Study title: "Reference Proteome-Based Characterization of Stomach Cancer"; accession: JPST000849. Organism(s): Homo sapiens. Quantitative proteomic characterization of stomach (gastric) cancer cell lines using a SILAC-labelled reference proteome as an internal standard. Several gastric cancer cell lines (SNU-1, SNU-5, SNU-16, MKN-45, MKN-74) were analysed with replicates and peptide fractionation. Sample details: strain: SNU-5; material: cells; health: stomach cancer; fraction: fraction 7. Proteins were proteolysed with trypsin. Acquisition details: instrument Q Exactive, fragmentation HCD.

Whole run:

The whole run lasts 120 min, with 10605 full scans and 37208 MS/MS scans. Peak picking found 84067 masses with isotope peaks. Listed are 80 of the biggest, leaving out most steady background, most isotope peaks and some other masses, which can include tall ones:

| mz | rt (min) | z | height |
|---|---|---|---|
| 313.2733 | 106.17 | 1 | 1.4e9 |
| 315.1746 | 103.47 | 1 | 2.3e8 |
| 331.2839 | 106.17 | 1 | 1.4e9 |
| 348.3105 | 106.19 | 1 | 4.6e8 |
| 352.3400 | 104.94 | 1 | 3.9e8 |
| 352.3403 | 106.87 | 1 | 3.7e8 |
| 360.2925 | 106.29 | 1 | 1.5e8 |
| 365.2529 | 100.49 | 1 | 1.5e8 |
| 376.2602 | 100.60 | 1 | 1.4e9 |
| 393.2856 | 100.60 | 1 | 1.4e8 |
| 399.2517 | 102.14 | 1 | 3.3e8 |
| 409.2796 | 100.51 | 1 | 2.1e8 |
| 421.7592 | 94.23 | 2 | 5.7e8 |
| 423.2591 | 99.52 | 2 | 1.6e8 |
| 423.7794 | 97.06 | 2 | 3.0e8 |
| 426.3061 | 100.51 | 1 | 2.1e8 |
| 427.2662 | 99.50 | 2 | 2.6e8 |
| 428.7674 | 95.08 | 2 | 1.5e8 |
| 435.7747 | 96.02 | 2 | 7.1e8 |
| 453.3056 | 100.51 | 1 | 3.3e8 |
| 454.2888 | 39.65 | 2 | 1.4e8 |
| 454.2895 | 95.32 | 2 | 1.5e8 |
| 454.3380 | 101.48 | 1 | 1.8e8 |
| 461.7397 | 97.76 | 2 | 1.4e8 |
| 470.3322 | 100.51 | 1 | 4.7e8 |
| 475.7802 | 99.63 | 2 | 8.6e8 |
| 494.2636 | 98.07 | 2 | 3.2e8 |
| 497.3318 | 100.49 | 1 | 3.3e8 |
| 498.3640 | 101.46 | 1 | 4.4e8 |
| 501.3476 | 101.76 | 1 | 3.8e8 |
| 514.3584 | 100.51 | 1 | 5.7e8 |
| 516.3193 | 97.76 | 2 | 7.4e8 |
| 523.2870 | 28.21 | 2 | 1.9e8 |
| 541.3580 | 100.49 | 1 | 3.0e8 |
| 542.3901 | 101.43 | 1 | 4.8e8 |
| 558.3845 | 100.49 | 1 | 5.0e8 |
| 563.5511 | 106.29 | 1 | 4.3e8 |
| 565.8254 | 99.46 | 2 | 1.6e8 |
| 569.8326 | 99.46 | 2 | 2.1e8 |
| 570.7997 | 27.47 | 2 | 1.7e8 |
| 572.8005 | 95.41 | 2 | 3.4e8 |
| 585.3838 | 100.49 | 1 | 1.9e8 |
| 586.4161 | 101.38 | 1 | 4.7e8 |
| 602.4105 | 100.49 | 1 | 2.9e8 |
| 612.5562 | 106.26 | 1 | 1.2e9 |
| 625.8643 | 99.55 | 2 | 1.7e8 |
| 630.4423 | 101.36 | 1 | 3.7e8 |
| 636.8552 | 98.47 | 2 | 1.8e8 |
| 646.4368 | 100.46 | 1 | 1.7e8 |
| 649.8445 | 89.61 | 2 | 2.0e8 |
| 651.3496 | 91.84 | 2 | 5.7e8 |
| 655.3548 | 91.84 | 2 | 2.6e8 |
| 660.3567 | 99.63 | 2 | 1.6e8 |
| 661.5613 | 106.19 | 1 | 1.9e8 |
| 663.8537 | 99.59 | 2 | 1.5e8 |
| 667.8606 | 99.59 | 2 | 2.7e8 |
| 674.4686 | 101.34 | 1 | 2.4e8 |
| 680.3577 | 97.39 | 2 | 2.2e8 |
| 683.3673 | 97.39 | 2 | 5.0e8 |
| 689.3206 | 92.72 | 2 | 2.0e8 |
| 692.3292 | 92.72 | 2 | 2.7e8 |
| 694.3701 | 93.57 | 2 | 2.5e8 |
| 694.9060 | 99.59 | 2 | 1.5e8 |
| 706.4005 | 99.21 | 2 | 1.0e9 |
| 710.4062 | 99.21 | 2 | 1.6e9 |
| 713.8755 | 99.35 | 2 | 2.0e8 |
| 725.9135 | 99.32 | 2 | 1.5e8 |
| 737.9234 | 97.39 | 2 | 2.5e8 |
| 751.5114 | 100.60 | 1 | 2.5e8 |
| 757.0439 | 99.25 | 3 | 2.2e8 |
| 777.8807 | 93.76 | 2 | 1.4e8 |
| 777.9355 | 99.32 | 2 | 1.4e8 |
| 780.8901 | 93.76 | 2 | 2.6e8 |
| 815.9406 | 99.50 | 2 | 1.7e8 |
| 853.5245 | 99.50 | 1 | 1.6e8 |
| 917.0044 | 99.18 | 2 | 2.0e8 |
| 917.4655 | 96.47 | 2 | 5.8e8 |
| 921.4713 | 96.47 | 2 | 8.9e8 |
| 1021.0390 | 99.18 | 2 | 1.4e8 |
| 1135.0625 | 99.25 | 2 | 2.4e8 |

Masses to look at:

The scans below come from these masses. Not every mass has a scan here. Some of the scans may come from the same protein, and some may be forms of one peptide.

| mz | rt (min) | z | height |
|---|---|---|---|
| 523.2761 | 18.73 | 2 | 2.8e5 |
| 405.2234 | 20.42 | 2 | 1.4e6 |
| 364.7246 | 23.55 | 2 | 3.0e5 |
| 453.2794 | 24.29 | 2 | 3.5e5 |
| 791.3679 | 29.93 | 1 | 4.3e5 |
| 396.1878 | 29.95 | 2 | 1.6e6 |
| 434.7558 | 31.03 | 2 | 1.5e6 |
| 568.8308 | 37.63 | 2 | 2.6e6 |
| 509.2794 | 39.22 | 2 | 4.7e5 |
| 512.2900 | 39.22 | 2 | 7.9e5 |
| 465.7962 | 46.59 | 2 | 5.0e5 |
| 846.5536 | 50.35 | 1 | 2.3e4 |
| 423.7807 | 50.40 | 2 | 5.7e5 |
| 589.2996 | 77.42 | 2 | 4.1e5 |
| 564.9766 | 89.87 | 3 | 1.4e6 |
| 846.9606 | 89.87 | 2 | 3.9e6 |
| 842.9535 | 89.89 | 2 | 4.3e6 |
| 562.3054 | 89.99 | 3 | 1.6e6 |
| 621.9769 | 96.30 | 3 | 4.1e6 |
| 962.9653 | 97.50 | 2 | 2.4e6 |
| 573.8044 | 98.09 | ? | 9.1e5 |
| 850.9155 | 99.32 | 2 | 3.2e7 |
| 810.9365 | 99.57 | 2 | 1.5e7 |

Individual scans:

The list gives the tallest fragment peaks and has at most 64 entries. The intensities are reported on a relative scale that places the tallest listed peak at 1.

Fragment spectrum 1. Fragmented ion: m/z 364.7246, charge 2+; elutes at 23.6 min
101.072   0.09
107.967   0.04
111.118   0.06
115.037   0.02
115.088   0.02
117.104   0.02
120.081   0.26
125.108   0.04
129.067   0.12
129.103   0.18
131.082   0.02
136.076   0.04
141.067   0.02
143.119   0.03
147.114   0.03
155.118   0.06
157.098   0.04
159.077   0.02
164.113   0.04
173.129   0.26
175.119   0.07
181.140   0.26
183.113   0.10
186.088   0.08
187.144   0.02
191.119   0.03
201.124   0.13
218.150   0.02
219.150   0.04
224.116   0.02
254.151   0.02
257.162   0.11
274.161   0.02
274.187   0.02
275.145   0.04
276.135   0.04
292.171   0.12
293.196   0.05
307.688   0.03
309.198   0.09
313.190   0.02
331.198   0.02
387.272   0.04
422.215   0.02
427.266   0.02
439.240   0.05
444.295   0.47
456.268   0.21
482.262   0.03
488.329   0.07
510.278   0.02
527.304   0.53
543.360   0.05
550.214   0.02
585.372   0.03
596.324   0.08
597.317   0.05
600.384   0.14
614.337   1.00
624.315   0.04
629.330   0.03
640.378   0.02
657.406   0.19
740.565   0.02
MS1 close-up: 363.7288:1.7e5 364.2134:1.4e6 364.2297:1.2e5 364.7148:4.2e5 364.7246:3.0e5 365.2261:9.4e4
What it could be:
1. AGGVGLVR (confident)
Protein: UPF0598 protein C8orf82 (C8orf82, Q6P1X6)
Fragment matches: 175.119 = y1; 274.187 = y2; 387.272 = y3; 444.295 = y4; 543.360 = y5; 600.384 = y6; 657.406 = y7; 129.067 = b2; 186.088 = b3; 257.162 = y2-NH3; 427.266 = y4-NH3; 640.378 = y7-NH3; 101.072 = a2

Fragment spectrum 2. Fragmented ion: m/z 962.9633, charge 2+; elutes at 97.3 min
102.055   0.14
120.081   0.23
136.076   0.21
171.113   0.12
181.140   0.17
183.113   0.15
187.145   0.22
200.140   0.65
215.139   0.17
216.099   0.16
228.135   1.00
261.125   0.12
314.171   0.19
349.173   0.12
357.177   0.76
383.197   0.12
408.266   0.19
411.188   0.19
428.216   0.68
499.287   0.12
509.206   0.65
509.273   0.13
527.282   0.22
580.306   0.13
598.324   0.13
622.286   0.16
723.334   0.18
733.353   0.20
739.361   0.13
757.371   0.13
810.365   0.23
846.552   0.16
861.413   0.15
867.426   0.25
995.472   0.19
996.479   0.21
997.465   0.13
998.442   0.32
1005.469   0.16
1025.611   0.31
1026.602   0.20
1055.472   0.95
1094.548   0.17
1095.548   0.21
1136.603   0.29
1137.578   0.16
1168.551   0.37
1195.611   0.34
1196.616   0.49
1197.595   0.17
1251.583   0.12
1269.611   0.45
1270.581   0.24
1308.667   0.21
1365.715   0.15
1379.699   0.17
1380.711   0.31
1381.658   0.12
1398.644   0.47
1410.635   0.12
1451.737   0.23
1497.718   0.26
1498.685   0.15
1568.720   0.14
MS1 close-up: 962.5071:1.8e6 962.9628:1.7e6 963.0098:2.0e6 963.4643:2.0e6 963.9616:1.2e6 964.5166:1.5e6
What it could be:
1. NLEAVETLGSTSTIC[+57.0215]SDK (confident)
Protein: Sodium/potassium-transporting ATPase subunit alpha-1 (ATP1A1, P05023) (or a close relative)
Fragment matches: 349.173 = y3; 509.206 = y4; 622.286 = y5; 723.334 = y6; 810.365 = y7; 998.442 = y9; 1055.472 = y10; 1168.551 = y11; 1269.611 = y12; 1398.644 = y13; 1497.718 = y14; 228.135 = b2; 357.177 = b3; 428.216 = b4; 527.282 = b5; 757.371 = b7; 1251.583 = y12-H2O; 411.188 = b4-NH3; 509.273 = b5-H2O; 739.361 = b7-H2O; 200.140 = a2; 499.287 = a5; 171.113 = int(AV); 187.145 = int(TL-CO); 215.139 = int(TL); 314.171 = int(LEA); 102.055 = imm(E)

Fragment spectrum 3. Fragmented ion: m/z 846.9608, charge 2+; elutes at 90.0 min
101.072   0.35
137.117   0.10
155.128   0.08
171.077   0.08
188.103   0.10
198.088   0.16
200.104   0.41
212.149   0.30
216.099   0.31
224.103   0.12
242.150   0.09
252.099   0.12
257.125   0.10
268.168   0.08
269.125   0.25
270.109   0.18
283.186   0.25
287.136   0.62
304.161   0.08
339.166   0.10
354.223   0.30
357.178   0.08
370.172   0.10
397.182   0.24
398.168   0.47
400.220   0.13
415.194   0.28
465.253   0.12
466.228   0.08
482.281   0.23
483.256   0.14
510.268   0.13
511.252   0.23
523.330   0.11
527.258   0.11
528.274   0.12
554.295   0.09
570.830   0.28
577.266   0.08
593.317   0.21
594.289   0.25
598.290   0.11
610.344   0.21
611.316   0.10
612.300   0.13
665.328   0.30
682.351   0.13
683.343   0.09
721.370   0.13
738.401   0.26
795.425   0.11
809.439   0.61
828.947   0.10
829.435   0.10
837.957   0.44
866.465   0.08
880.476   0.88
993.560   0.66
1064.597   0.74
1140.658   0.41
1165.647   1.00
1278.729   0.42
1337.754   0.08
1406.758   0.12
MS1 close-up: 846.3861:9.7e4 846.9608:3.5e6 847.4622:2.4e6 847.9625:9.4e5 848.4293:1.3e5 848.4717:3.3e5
What it could be:
1. QSAQLTALAAQQQAAGK[+8.0142] (confident)
Protein: Synapse-associated protein 1 (SYAP1, Q96A49)
Fragment matches: 155.128 = y1; 212.149 = y2; 283.186 = y3; 354.223 = y4; 482.281 = y5; 610.344 = y6; 738.401 = y7; 809.439 = y8; 880.476 = y9; 993.560 = y10; 1064.597 = y11; 1165.647 = y12; 1278.729 = y13; 216.099 = b2; 287.136 = b3; 415.194 = b4; 528.274 = b5; 137.117 = y1-H2O; 465.253 = y5-NH3; 593.317 = y6-NH3; 721.370 = y7-NH3; 198.088 = b2-H2O; 269.125 = b3-H2O; 270.109 = b3-NH3; 397.182 = b4-H2O; 398.168 = b4-NH3; 510.268 = b5-H2O; 511.252 = b5-NH3; 611.316 = b6-H2O; 612.300 = b6-NH3; 682.351 = b7-H2O; 683.343 = b7-NH3; 101.072 = a1; 188.103 = a2; 837.957 = precursor-H2O^2; 200.104 = int(AQ); 242.150 = int(QL); 257.125 = int(QQ); 400.220 = int(SAQL)

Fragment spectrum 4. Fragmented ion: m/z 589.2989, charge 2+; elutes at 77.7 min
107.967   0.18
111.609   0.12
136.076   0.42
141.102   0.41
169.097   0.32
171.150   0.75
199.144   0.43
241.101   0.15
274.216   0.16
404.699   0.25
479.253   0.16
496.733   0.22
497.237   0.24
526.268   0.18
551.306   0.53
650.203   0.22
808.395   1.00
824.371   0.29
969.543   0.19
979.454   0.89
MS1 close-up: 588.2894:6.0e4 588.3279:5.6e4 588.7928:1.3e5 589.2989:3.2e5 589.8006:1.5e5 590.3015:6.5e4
What it could be:
1. VVGNPC[+57.0215]PIC[+57.0215]R[+6.0201] (possible)
Protein: Small ribosomal subunit protein mS40 (MRPS18B, Q9Y676), if the peptide is right
Fragment matches: 551.306 = y4; 808.395 = y6; 404.699 = y6^2; 979.454 = y8; 199.144 = b2; 171.150 = a2

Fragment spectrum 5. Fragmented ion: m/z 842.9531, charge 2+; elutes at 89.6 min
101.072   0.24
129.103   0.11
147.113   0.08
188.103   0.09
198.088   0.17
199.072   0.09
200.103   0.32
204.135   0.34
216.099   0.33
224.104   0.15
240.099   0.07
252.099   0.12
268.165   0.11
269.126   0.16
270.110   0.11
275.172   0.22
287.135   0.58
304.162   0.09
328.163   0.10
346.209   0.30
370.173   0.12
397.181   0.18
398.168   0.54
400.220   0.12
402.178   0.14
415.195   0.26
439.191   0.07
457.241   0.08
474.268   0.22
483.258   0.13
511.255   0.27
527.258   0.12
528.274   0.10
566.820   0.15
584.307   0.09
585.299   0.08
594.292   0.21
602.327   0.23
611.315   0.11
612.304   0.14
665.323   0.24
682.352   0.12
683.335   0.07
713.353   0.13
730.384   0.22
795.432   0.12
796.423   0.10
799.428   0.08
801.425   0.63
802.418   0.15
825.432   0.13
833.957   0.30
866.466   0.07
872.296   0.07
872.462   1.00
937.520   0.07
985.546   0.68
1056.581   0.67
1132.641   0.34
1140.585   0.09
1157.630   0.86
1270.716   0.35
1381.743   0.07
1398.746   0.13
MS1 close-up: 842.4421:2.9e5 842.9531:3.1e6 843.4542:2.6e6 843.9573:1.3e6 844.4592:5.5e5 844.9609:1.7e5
Relative to scan 3, the neutral mass is about 8.02 Da lighter. The peaks in common include that scan's b2, b3, b4 and b5. Moved by the same mass: scan 3's y1 to 147.113, y2 to 204.135, y3 to 275.172, y4 to 346.209, y5 to 474.268.
What it could be:
1. QSAQLTALAAQQQAAGK (confident)
Protein: Synapse-associated protein 1 (SYAP1, Q96A49)
Fragment matches: 147.113 = y1; 204.135 = y2; 275.172 = y3; 346.209 = y4; 474.268 = y5; 602.327 = y6; 730.384 = y7; 801.425 = y8; 872.462 = y9; 985.546 = y10; 1056.581 = y11; 1157.630 = y12; 1270.716 = y13; 216.099 = b2; 287.135 = b3; 415.195 = b4; 528.274 = b5; 129.103 = y1-H2O; 457.241 = y5-NH3; 585.299 = y6-NH3; 713.353 = y7-NH3; 1381.743 = y14-NH3; 198.088 = b2-H2O; 199.072 = b2-NH3; 269.126 = b3-H2O; 270.110 = b3-NH3; 397.181 = b4-H2O; 398.168 = b4-NH3; 511.255 = b5-NH3; 611.315 = b6-H2O; 612.304 = b6-NH3; 682.352 = b7-H2O; 683.335 = b7-NH3; 795.432 = b8-H2O; 796.423 = b8-NH3; 937.520 = b10-H2O; 101.072 = a1; 188.103 = a2; 833.957 = precursor-H2O^2; 200.103 = int(AQ); 328.163 = int(AQQ); 400.220 = int(SAQL)

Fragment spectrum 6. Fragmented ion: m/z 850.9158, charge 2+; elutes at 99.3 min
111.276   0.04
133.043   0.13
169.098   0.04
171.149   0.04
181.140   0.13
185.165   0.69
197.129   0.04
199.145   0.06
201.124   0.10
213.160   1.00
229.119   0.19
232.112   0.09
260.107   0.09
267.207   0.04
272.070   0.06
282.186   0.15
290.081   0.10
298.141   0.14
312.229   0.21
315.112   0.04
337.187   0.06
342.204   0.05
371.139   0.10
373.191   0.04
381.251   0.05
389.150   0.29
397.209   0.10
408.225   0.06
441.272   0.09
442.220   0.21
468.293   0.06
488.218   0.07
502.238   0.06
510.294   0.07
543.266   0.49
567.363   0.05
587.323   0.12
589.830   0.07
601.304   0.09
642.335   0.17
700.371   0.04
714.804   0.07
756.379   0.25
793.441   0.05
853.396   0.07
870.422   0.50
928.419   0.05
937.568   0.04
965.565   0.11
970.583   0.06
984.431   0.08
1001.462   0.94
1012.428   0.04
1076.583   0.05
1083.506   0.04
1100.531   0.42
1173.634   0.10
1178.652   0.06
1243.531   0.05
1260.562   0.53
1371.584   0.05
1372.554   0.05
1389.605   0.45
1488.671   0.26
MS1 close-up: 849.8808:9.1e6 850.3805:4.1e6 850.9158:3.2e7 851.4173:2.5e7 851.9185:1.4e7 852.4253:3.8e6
What it could be:
1. LVVEC[+57.0215]VMNNVTC[+57.0215]TR[+6.0201] (confident)
Protein: Fatty acid-binding protein 5 (FABP5, Q01469)
Fragment matches: 181.140 = y1; 282.186 = y2; 442.220 = y3; 543.266 = y4; 642.335 = y5; 756.379 = y6; 870.422 = y7; 1001.462 = y8; 1100.531 = y9; 1260.562 = y10; 1389.605 = y11; 1488.671 = y12; 213.160 = b2; 312.229 = b3; 441.272 = b4; 601.304 = b5; 700.371 = b6; 853.396 = y7-NH3; 984.431 = y8-NH3; 1083.506 = y9-NH3; 1243.531 = y10-NH3; 1371.584 = y11-H2O; 185.165 = a2; 171.149 = int(VV-CO); 199.145 = int(VV); 201.124 = int(VT); 229.119 = int(VE); 232.112 = int(C[+57.0215]V-CO); 260.107 = int(C[+57.0215]V); 272.070 = int(EC[+57.0215]-H2O); 290.081 = int(EC[+57.0215]); 371.139 = int(VEC[+57.0215]-H2O); 389.150 = int(VEC[+57.0215]); 488.218 = int(VVEC[+57.0215]); 133.043 = imm(C(cam))

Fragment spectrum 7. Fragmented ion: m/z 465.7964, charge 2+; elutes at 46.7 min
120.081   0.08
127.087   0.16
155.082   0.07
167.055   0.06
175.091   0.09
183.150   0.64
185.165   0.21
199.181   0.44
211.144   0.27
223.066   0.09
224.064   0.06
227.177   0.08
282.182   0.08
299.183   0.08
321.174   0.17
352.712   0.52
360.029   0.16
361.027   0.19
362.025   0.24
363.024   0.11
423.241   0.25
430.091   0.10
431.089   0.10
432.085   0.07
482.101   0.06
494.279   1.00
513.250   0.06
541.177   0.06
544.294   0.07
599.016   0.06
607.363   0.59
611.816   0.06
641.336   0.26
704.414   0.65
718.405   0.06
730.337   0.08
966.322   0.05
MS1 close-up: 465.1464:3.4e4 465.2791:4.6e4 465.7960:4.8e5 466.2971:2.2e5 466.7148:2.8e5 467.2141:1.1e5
What it could be:
1. LLPLAANGR[+6.0201] (confident)
Protein: UPF0598 protein C8orf82 (C8orf82, Q6P1X6)
Fragment matches: 423.241 = y4; 494.279 = y5; 607.363 = y6; 704.414 = y7; 352.712 = y7^2; 227.177 = b2; 199.181 = a2; 183.150 = int(LP-CO); 211.144 = int(LP); 282.182 = int(PLA)

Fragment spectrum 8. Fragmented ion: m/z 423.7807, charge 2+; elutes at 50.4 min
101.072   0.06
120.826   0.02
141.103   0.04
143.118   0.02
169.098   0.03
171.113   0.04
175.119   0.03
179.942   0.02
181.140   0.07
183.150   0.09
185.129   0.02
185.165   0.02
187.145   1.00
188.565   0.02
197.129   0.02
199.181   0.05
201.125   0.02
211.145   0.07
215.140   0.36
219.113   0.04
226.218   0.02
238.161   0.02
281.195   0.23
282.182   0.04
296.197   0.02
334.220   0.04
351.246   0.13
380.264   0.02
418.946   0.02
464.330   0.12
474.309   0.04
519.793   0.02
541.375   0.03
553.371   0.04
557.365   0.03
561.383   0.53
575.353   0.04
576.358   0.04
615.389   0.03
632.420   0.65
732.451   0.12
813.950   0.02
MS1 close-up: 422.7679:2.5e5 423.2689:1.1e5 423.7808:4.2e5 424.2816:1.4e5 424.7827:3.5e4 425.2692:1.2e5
What it could be:
1. TIAPIIGR[+6.0201] (confident)
Protein: Cell division cycle 5-like protein (CDC5L, Q99459)
Fragment matches: 181.140 = y1; 238.161 = y2; 351.246 = y3; 464.330 = y4; 561.383 = y5; 281.195 = y5^2; 632.420 = y6; 215.140 = b2; 334.220 = y3-NH3; 615.389 = y6-NH3; 197.129 = b2-H2O; 187.145 = a2; 141.103 = int(AP-CO); 143.118 = int(IG-CO); 169.098 = int(AP); 171.113 = int(IG); 183.150 = int(PI-CO); 185.129 = int(IA); 211.145 = int(PI); 282.182 = int(IAP)

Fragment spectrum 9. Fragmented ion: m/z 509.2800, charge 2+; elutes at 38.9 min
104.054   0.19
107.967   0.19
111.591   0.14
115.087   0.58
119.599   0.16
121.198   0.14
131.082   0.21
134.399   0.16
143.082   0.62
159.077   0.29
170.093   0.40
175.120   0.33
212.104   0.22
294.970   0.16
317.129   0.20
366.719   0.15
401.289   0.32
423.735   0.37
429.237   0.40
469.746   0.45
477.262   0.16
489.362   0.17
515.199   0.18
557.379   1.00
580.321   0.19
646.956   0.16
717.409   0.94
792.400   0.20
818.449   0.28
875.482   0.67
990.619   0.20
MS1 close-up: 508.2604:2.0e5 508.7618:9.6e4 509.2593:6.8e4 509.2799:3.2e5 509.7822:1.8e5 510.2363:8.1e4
What it could be:
1. AAGTC[+57.0215]GVLLR (confident)
Protein: Large ribosomal subunit protein uL2m (MRPL2, Q5T653)
Fragment matches: 175.120 = y1; 401.289 = y3; 557.379 = y5; 717.409 = y6; 875.482 = y8; 143.082 = b2; 429.237 = y8-H2O^2; 115.087 = a2; 131.082 = int(GT-CO); 159.077 = int(GT); 317.129 = int(C[+57.0215]GV)

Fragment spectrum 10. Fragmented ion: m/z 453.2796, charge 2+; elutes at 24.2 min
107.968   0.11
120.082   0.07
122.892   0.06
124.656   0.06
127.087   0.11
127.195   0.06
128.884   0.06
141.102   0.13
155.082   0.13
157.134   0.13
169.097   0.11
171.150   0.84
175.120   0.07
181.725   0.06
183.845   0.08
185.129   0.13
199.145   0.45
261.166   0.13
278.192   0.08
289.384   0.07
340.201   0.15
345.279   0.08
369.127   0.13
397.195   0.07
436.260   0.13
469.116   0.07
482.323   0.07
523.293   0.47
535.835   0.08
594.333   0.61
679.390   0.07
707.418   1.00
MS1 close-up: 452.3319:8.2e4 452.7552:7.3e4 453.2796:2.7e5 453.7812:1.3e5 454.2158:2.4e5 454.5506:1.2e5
What it could be:
1. VVLASASPR[+6.0201] (confident)
Protein: Probable bifunctional dTTP/UTP pyrophosphatase/methyltransferase protein (ASMTL, O95671)
Fragment matches: 278.192 = y2; 436.260 = y4; 523.293 = y5; 594.333 = y6; 707.418 = y7; 199.145 = b2; 261.166 = y2-NH3; 171.150 = a2; 157.134 = int(LA-CO); 185.129 = int(LA)

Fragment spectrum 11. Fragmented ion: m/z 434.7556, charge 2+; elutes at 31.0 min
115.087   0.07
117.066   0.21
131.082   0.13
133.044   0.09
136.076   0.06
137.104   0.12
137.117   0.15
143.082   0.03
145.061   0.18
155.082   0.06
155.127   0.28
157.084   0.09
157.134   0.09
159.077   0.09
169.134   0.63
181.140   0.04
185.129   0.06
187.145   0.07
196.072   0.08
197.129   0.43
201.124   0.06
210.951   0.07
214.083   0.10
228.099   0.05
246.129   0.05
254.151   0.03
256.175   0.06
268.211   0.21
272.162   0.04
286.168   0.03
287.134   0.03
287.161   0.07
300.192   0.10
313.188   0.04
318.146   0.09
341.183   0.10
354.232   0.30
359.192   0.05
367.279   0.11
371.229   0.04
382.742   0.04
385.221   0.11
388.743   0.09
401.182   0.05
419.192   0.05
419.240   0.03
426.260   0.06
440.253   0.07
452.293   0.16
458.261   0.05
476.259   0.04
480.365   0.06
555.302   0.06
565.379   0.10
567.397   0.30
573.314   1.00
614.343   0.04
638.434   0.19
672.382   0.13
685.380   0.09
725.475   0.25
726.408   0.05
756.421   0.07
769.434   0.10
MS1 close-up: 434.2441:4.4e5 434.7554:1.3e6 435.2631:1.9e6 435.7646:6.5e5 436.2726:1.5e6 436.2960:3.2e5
What it could be:
1. VPVPGYTK[+8.0142] (confident)
Protein: Small proline-rich protein 3 (SPRR3, Q9UBC9)
Fragment matches: 155.127 = y1; 256.175 = y2; 419.240 = y3; 476.259 = y4; 573.314 = y5; 287.161 = y5^2; 672.382 = y6; 769.434 = y7; 385.221 = y7^2; 197.129 = b2; 137.117 = y1-H2O; 555.302 = y5-H2O; 169.134 = a2; 254.151 = int(VPG); 318.146 = int(PGY); 419.192 = int(PGYT); 136.076 = imm(Y)

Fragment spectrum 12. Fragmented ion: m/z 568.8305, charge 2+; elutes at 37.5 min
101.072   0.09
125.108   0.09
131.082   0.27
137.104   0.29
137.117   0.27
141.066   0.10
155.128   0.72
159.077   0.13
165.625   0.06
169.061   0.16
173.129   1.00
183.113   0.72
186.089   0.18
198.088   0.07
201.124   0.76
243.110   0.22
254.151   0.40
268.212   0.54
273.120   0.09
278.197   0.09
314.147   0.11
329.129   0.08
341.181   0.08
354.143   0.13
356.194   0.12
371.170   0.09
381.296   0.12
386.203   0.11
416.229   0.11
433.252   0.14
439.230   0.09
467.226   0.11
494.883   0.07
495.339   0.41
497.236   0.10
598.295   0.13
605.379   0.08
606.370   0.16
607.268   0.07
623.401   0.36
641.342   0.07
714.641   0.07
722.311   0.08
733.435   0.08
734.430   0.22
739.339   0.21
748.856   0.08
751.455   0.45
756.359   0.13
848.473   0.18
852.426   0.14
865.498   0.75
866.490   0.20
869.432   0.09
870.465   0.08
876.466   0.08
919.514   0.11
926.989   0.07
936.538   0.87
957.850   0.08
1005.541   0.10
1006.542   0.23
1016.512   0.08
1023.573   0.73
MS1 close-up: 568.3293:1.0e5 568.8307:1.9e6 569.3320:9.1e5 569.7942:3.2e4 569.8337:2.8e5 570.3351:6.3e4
What it could be:
1. LSANQQNILK[+8.0142] (confident)
Protein: Transmembrane protein 33 (TMEM33, P57088)
Fragment matches: 155.128 = y1; 268.212 = y2; 381.296 = y3; 495.339 = y4; 623.401 = y5; 751.455 = y6; 865.498 = y7; 433.252 = y7^2; 936.538 = y8; 1023.573 = y9; 201.124 = b2; 386.203 = b4; 756.359 = b7; 137.117 = y1-H2O; 606.370 = y5-NH3; 734.430 = y6-NH3; 848.473 = y7-NH3; 919.514 = y8-NH3; 1006.542 = y9-NH3; 183.113 = b2-H2O; 254.151 = b3-H2O; 497.236 = b5-NH3; 739.339 = b7-NH3; 852.426 = b8-NH3; 173.129 = a2; 131.082 = int(SA-CO); 141.066 = int(SA-H2O); 159.077 = int(SA); 186.089 = int(AN); 243.110 = int(NQ); 273.120 = int(SAN); 314.147 = int(ANQ); 356.194 = int(QNI); 371.170 = int(NQQ); 101.072 = imm(Q)

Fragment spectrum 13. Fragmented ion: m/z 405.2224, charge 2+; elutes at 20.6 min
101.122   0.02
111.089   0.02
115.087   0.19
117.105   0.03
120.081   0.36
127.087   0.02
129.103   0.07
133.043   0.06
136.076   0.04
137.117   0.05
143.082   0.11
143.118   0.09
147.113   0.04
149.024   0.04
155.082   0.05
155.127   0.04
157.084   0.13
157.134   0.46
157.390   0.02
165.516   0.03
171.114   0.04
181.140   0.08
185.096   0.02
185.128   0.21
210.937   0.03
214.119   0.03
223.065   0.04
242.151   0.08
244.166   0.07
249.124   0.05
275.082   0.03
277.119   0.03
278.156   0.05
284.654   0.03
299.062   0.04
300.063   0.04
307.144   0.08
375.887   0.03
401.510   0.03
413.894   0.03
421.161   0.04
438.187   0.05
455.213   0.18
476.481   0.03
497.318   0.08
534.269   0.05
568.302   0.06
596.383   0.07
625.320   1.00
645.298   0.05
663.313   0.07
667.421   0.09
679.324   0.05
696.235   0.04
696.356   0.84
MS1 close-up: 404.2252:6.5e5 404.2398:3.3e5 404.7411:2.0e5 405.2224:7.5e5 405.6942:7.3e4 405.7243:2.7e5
What it could be:
1. IAGLC[+57.0215]NR[+6.0201] (confident)
Protein: Sodium/potassium-transporting ATPase subunit alpha-1 (ATP1A1, P05023) (or a close relative)
Fragment matches: 181.140 = y1; 455.213 = y3; 568.302 = y4; 284.654 = y4^2; 625.320 = y5; 696.356 = y6; 185.128 = b2; 242.151 = b3; 278.156 = y2-NH3; 438.187 = y3-NH3; 679.324 = y6-NH3; 157.134 = a2; 143.118 = int(GL-CO); 171.114 = int(GL); 275.082 = int(C[+57.0215]N); 133.043 = imm(C(cam))

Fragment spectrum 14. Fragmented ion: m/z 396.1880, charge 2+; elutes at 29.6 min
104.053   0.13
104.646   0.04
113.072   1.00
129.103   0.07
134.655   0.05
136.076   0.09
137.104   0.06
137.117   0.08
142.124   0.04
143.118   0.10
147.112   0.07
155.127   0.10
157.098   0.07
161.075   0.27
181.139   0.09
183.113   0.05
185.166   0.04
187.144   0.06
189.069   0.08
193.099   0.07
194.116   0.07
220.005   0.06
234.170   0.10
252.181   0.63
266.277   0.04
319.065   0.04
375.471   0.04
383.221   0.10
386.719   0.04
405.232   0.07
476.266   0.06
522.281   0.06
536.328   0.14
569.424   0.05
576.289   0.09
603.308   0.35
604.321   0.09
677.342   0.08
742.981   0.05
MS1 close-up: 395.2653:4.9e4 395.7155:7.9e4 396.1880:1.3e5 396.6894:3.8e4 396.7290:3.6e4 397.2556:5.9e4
What it could be:
1. GMGYMPK[+8.0142] (confident)
Protein: Coronin-1C (CORO1C, Q9ULV4) (or a close relative)
Fragment matches: 155.127 = y1; 252.181 = y2; 383.221 = y3; 603.308 = y5; 189.069 = b2; 137.117 = y1-H2O; 234.170 = y2-H2O; 161.075 = a2; 104.053 = imm(M); 136.076 = imm(Y)

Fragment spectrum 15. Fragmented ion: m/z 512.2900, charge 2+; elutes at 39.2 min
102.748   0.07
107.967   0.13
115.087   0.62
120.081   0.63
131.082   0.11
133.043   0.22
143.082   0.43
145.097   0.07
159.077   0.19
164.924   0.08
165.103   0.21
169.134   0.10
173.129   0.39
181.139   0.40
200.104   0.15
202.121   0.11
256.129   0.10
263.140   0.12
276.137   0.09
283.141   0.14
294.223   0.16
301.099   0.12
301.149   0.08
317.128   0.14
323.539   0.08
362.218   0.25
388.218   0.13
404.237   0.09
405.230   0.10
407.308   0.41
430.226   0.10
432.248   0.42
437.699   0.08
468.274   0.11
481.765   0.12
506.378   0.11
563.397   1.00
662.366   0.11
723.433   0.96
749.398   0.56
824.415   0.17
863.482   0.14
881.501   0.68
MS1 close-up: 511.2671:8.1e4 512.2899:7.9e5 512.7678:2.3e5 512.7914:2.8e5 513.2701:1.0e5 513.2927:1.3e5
Relative to scan 9, this peptide measures about 6.02 Da heavier. Shared peaks include scan 9's b2. Shifted by that mass: that scan's y1 to 181.139, y3 to 407.308, y5 to 563.397, y6 to 723.433, y8 to 881.501.
What it could be:
1. AAGTC[+57.0215]GVLLR[+6.0201] (confident)
Protein: Large ribosomal subunit protein uL2m (MRPL2, Q5T653)
Fragment matches: 181.139 = y1; 294.223 = y2; 407.308 = y3; 506.378 = y4; 563.397 = y5; 723.433 = y6; 362.218 = y6^2; 881.501 = y8; 143.082 = b2; 200.104 = b3; 301.149 = b4; 863.482 = y8-H2O; 432.248 = y8-H2O^2; 283.141 = b4-H2O; 115.087 = a2; 131.082 = int(GT-CO); 159.077 = int(GT); 317.128 = int(C[+57.0215]GV); 133.043 = imm(C(cam))

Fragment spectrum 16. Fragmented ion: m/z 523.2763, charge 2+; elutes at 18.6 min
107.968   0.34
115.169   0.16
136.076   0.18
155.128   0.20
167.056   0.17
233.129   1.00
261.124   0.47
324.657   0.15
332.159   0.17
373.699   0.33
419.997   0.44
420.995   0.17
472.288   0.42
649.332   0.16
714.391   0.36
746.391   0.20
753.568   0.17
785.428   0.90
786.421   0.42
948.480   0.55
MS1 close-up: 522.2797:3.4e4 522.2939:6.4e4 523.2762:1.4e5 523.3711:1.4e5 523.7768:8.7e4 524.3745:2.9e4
What it could be:
1. PYANQPTVR (confident)
Protein: DNA-directed RNA polymerase II subunit RPB3 (POLR2C, P19387)
Fragment matches: 472.288 = y4; 714.391 = y6; 785.428 = y7; 948.480 = y8; 261.124 = b2; 332.159 = b3; 233.129 = a2; 136.076 = imm(Y)

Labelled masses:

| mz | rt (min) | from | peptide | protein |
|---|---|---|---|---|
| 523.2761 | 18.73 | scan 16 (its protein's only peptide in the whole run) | PYANQPTVR | POLR2C (rests on one peptide) |
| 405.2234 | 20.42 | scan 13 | IAGLC[+57.0215]NR[+6.0201] | ATP1A1 (or a close relative) |
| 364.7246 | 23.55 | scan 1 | AGGVGLVR | C8orf82 |
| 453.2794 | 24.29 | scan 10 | VVLASASPR[+6.0201] | ASMTL |
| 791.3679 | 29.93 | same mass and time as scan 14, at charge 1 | GMGYMPK[+8.0142] | CORO1C (or a close relative) |
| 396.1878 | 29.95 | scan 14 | GMGYMPK[+8.0142] | CORO1C (or a close relative) |
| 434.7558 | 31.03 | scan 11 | VPVPGYTK[+8.0142] | SPRR3 |
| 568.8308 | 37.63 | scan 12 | LSANQQNILK[+8.0142] | TMEM33 |
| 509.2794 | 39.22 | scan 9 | AAGTC[+57.0215]GVLLR | MRPL2 |
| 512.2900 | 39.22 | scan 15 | AAGTC[+57.0215]GVLLR[+6.0201] | MRPL2 |
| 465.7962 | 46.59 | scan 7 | LLPLAANGR[+6.0201] | C8orf82 |
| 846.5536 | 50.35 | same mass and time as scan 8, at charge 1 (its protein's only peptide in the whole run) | TIAPIIGR[+6.0201] | CDC5L (rests on one peptide) |
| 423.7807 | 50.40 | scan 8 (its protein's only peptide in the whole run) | TIAPIIGR[+6.0201] | CDC5L (rests on one peptide) |
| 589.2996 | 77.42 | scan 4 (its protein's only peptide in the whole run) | VVGNPC[+57.0215]PIC[+57.0215]R[+6.0201] (uncertain) | MRPS18B, if the peptide is right (rests on one peptide) |
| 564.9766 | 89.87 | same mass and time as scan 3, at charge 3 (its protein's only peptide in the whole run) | QSAQLTALAAQQQAAGK[+8.0142] | SYAP1 (rests on one peptide) |
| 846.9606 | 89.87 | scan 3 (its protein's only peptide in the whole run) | QSAQLTALAAQQQAAGK[+8.0142] | SYAP1 (rests on one peptide) |
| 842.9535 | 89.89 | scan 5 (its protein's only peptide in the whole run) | QSAQLTALAAQQQAAGK | SYAP1 (rests on one peptide) |
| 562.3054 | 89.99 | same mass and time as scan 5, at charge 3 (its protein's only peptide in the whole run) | QSAQLTALAAQQQAAGK | SYAP1 (rests on one peptide) |
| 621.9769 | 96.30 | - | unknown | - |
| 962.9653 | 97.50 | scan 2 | NLEAVETLGSTSTIC[+57.0215]SDK | ATP1A1 (or a close relative) |
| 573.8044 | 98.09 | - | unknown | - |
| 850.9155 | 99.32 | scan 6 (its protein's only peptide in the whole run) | LVVEC[+57.0215]VMNNVTC[+57.0215]TR[+6.0201] | FABP5 (rests on one peptide) |
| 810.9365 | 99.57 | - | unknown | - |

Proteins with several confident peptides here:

- Scans 1 and 7: 2 peptides of UPF0598 protein C8orf82 (C8orf82, Q6P1X6). These scans cover residues 145-153 and 162-169 of its 216 residues.
- Scans 2 and 13: 2 peptides of Sodium/potassium-transporting ATPase subunit alpha-1 (ATP1A1, P05023). These scans cover residues 360-377 and 424-430 of its 1023 residues. Each could also come from a close relative.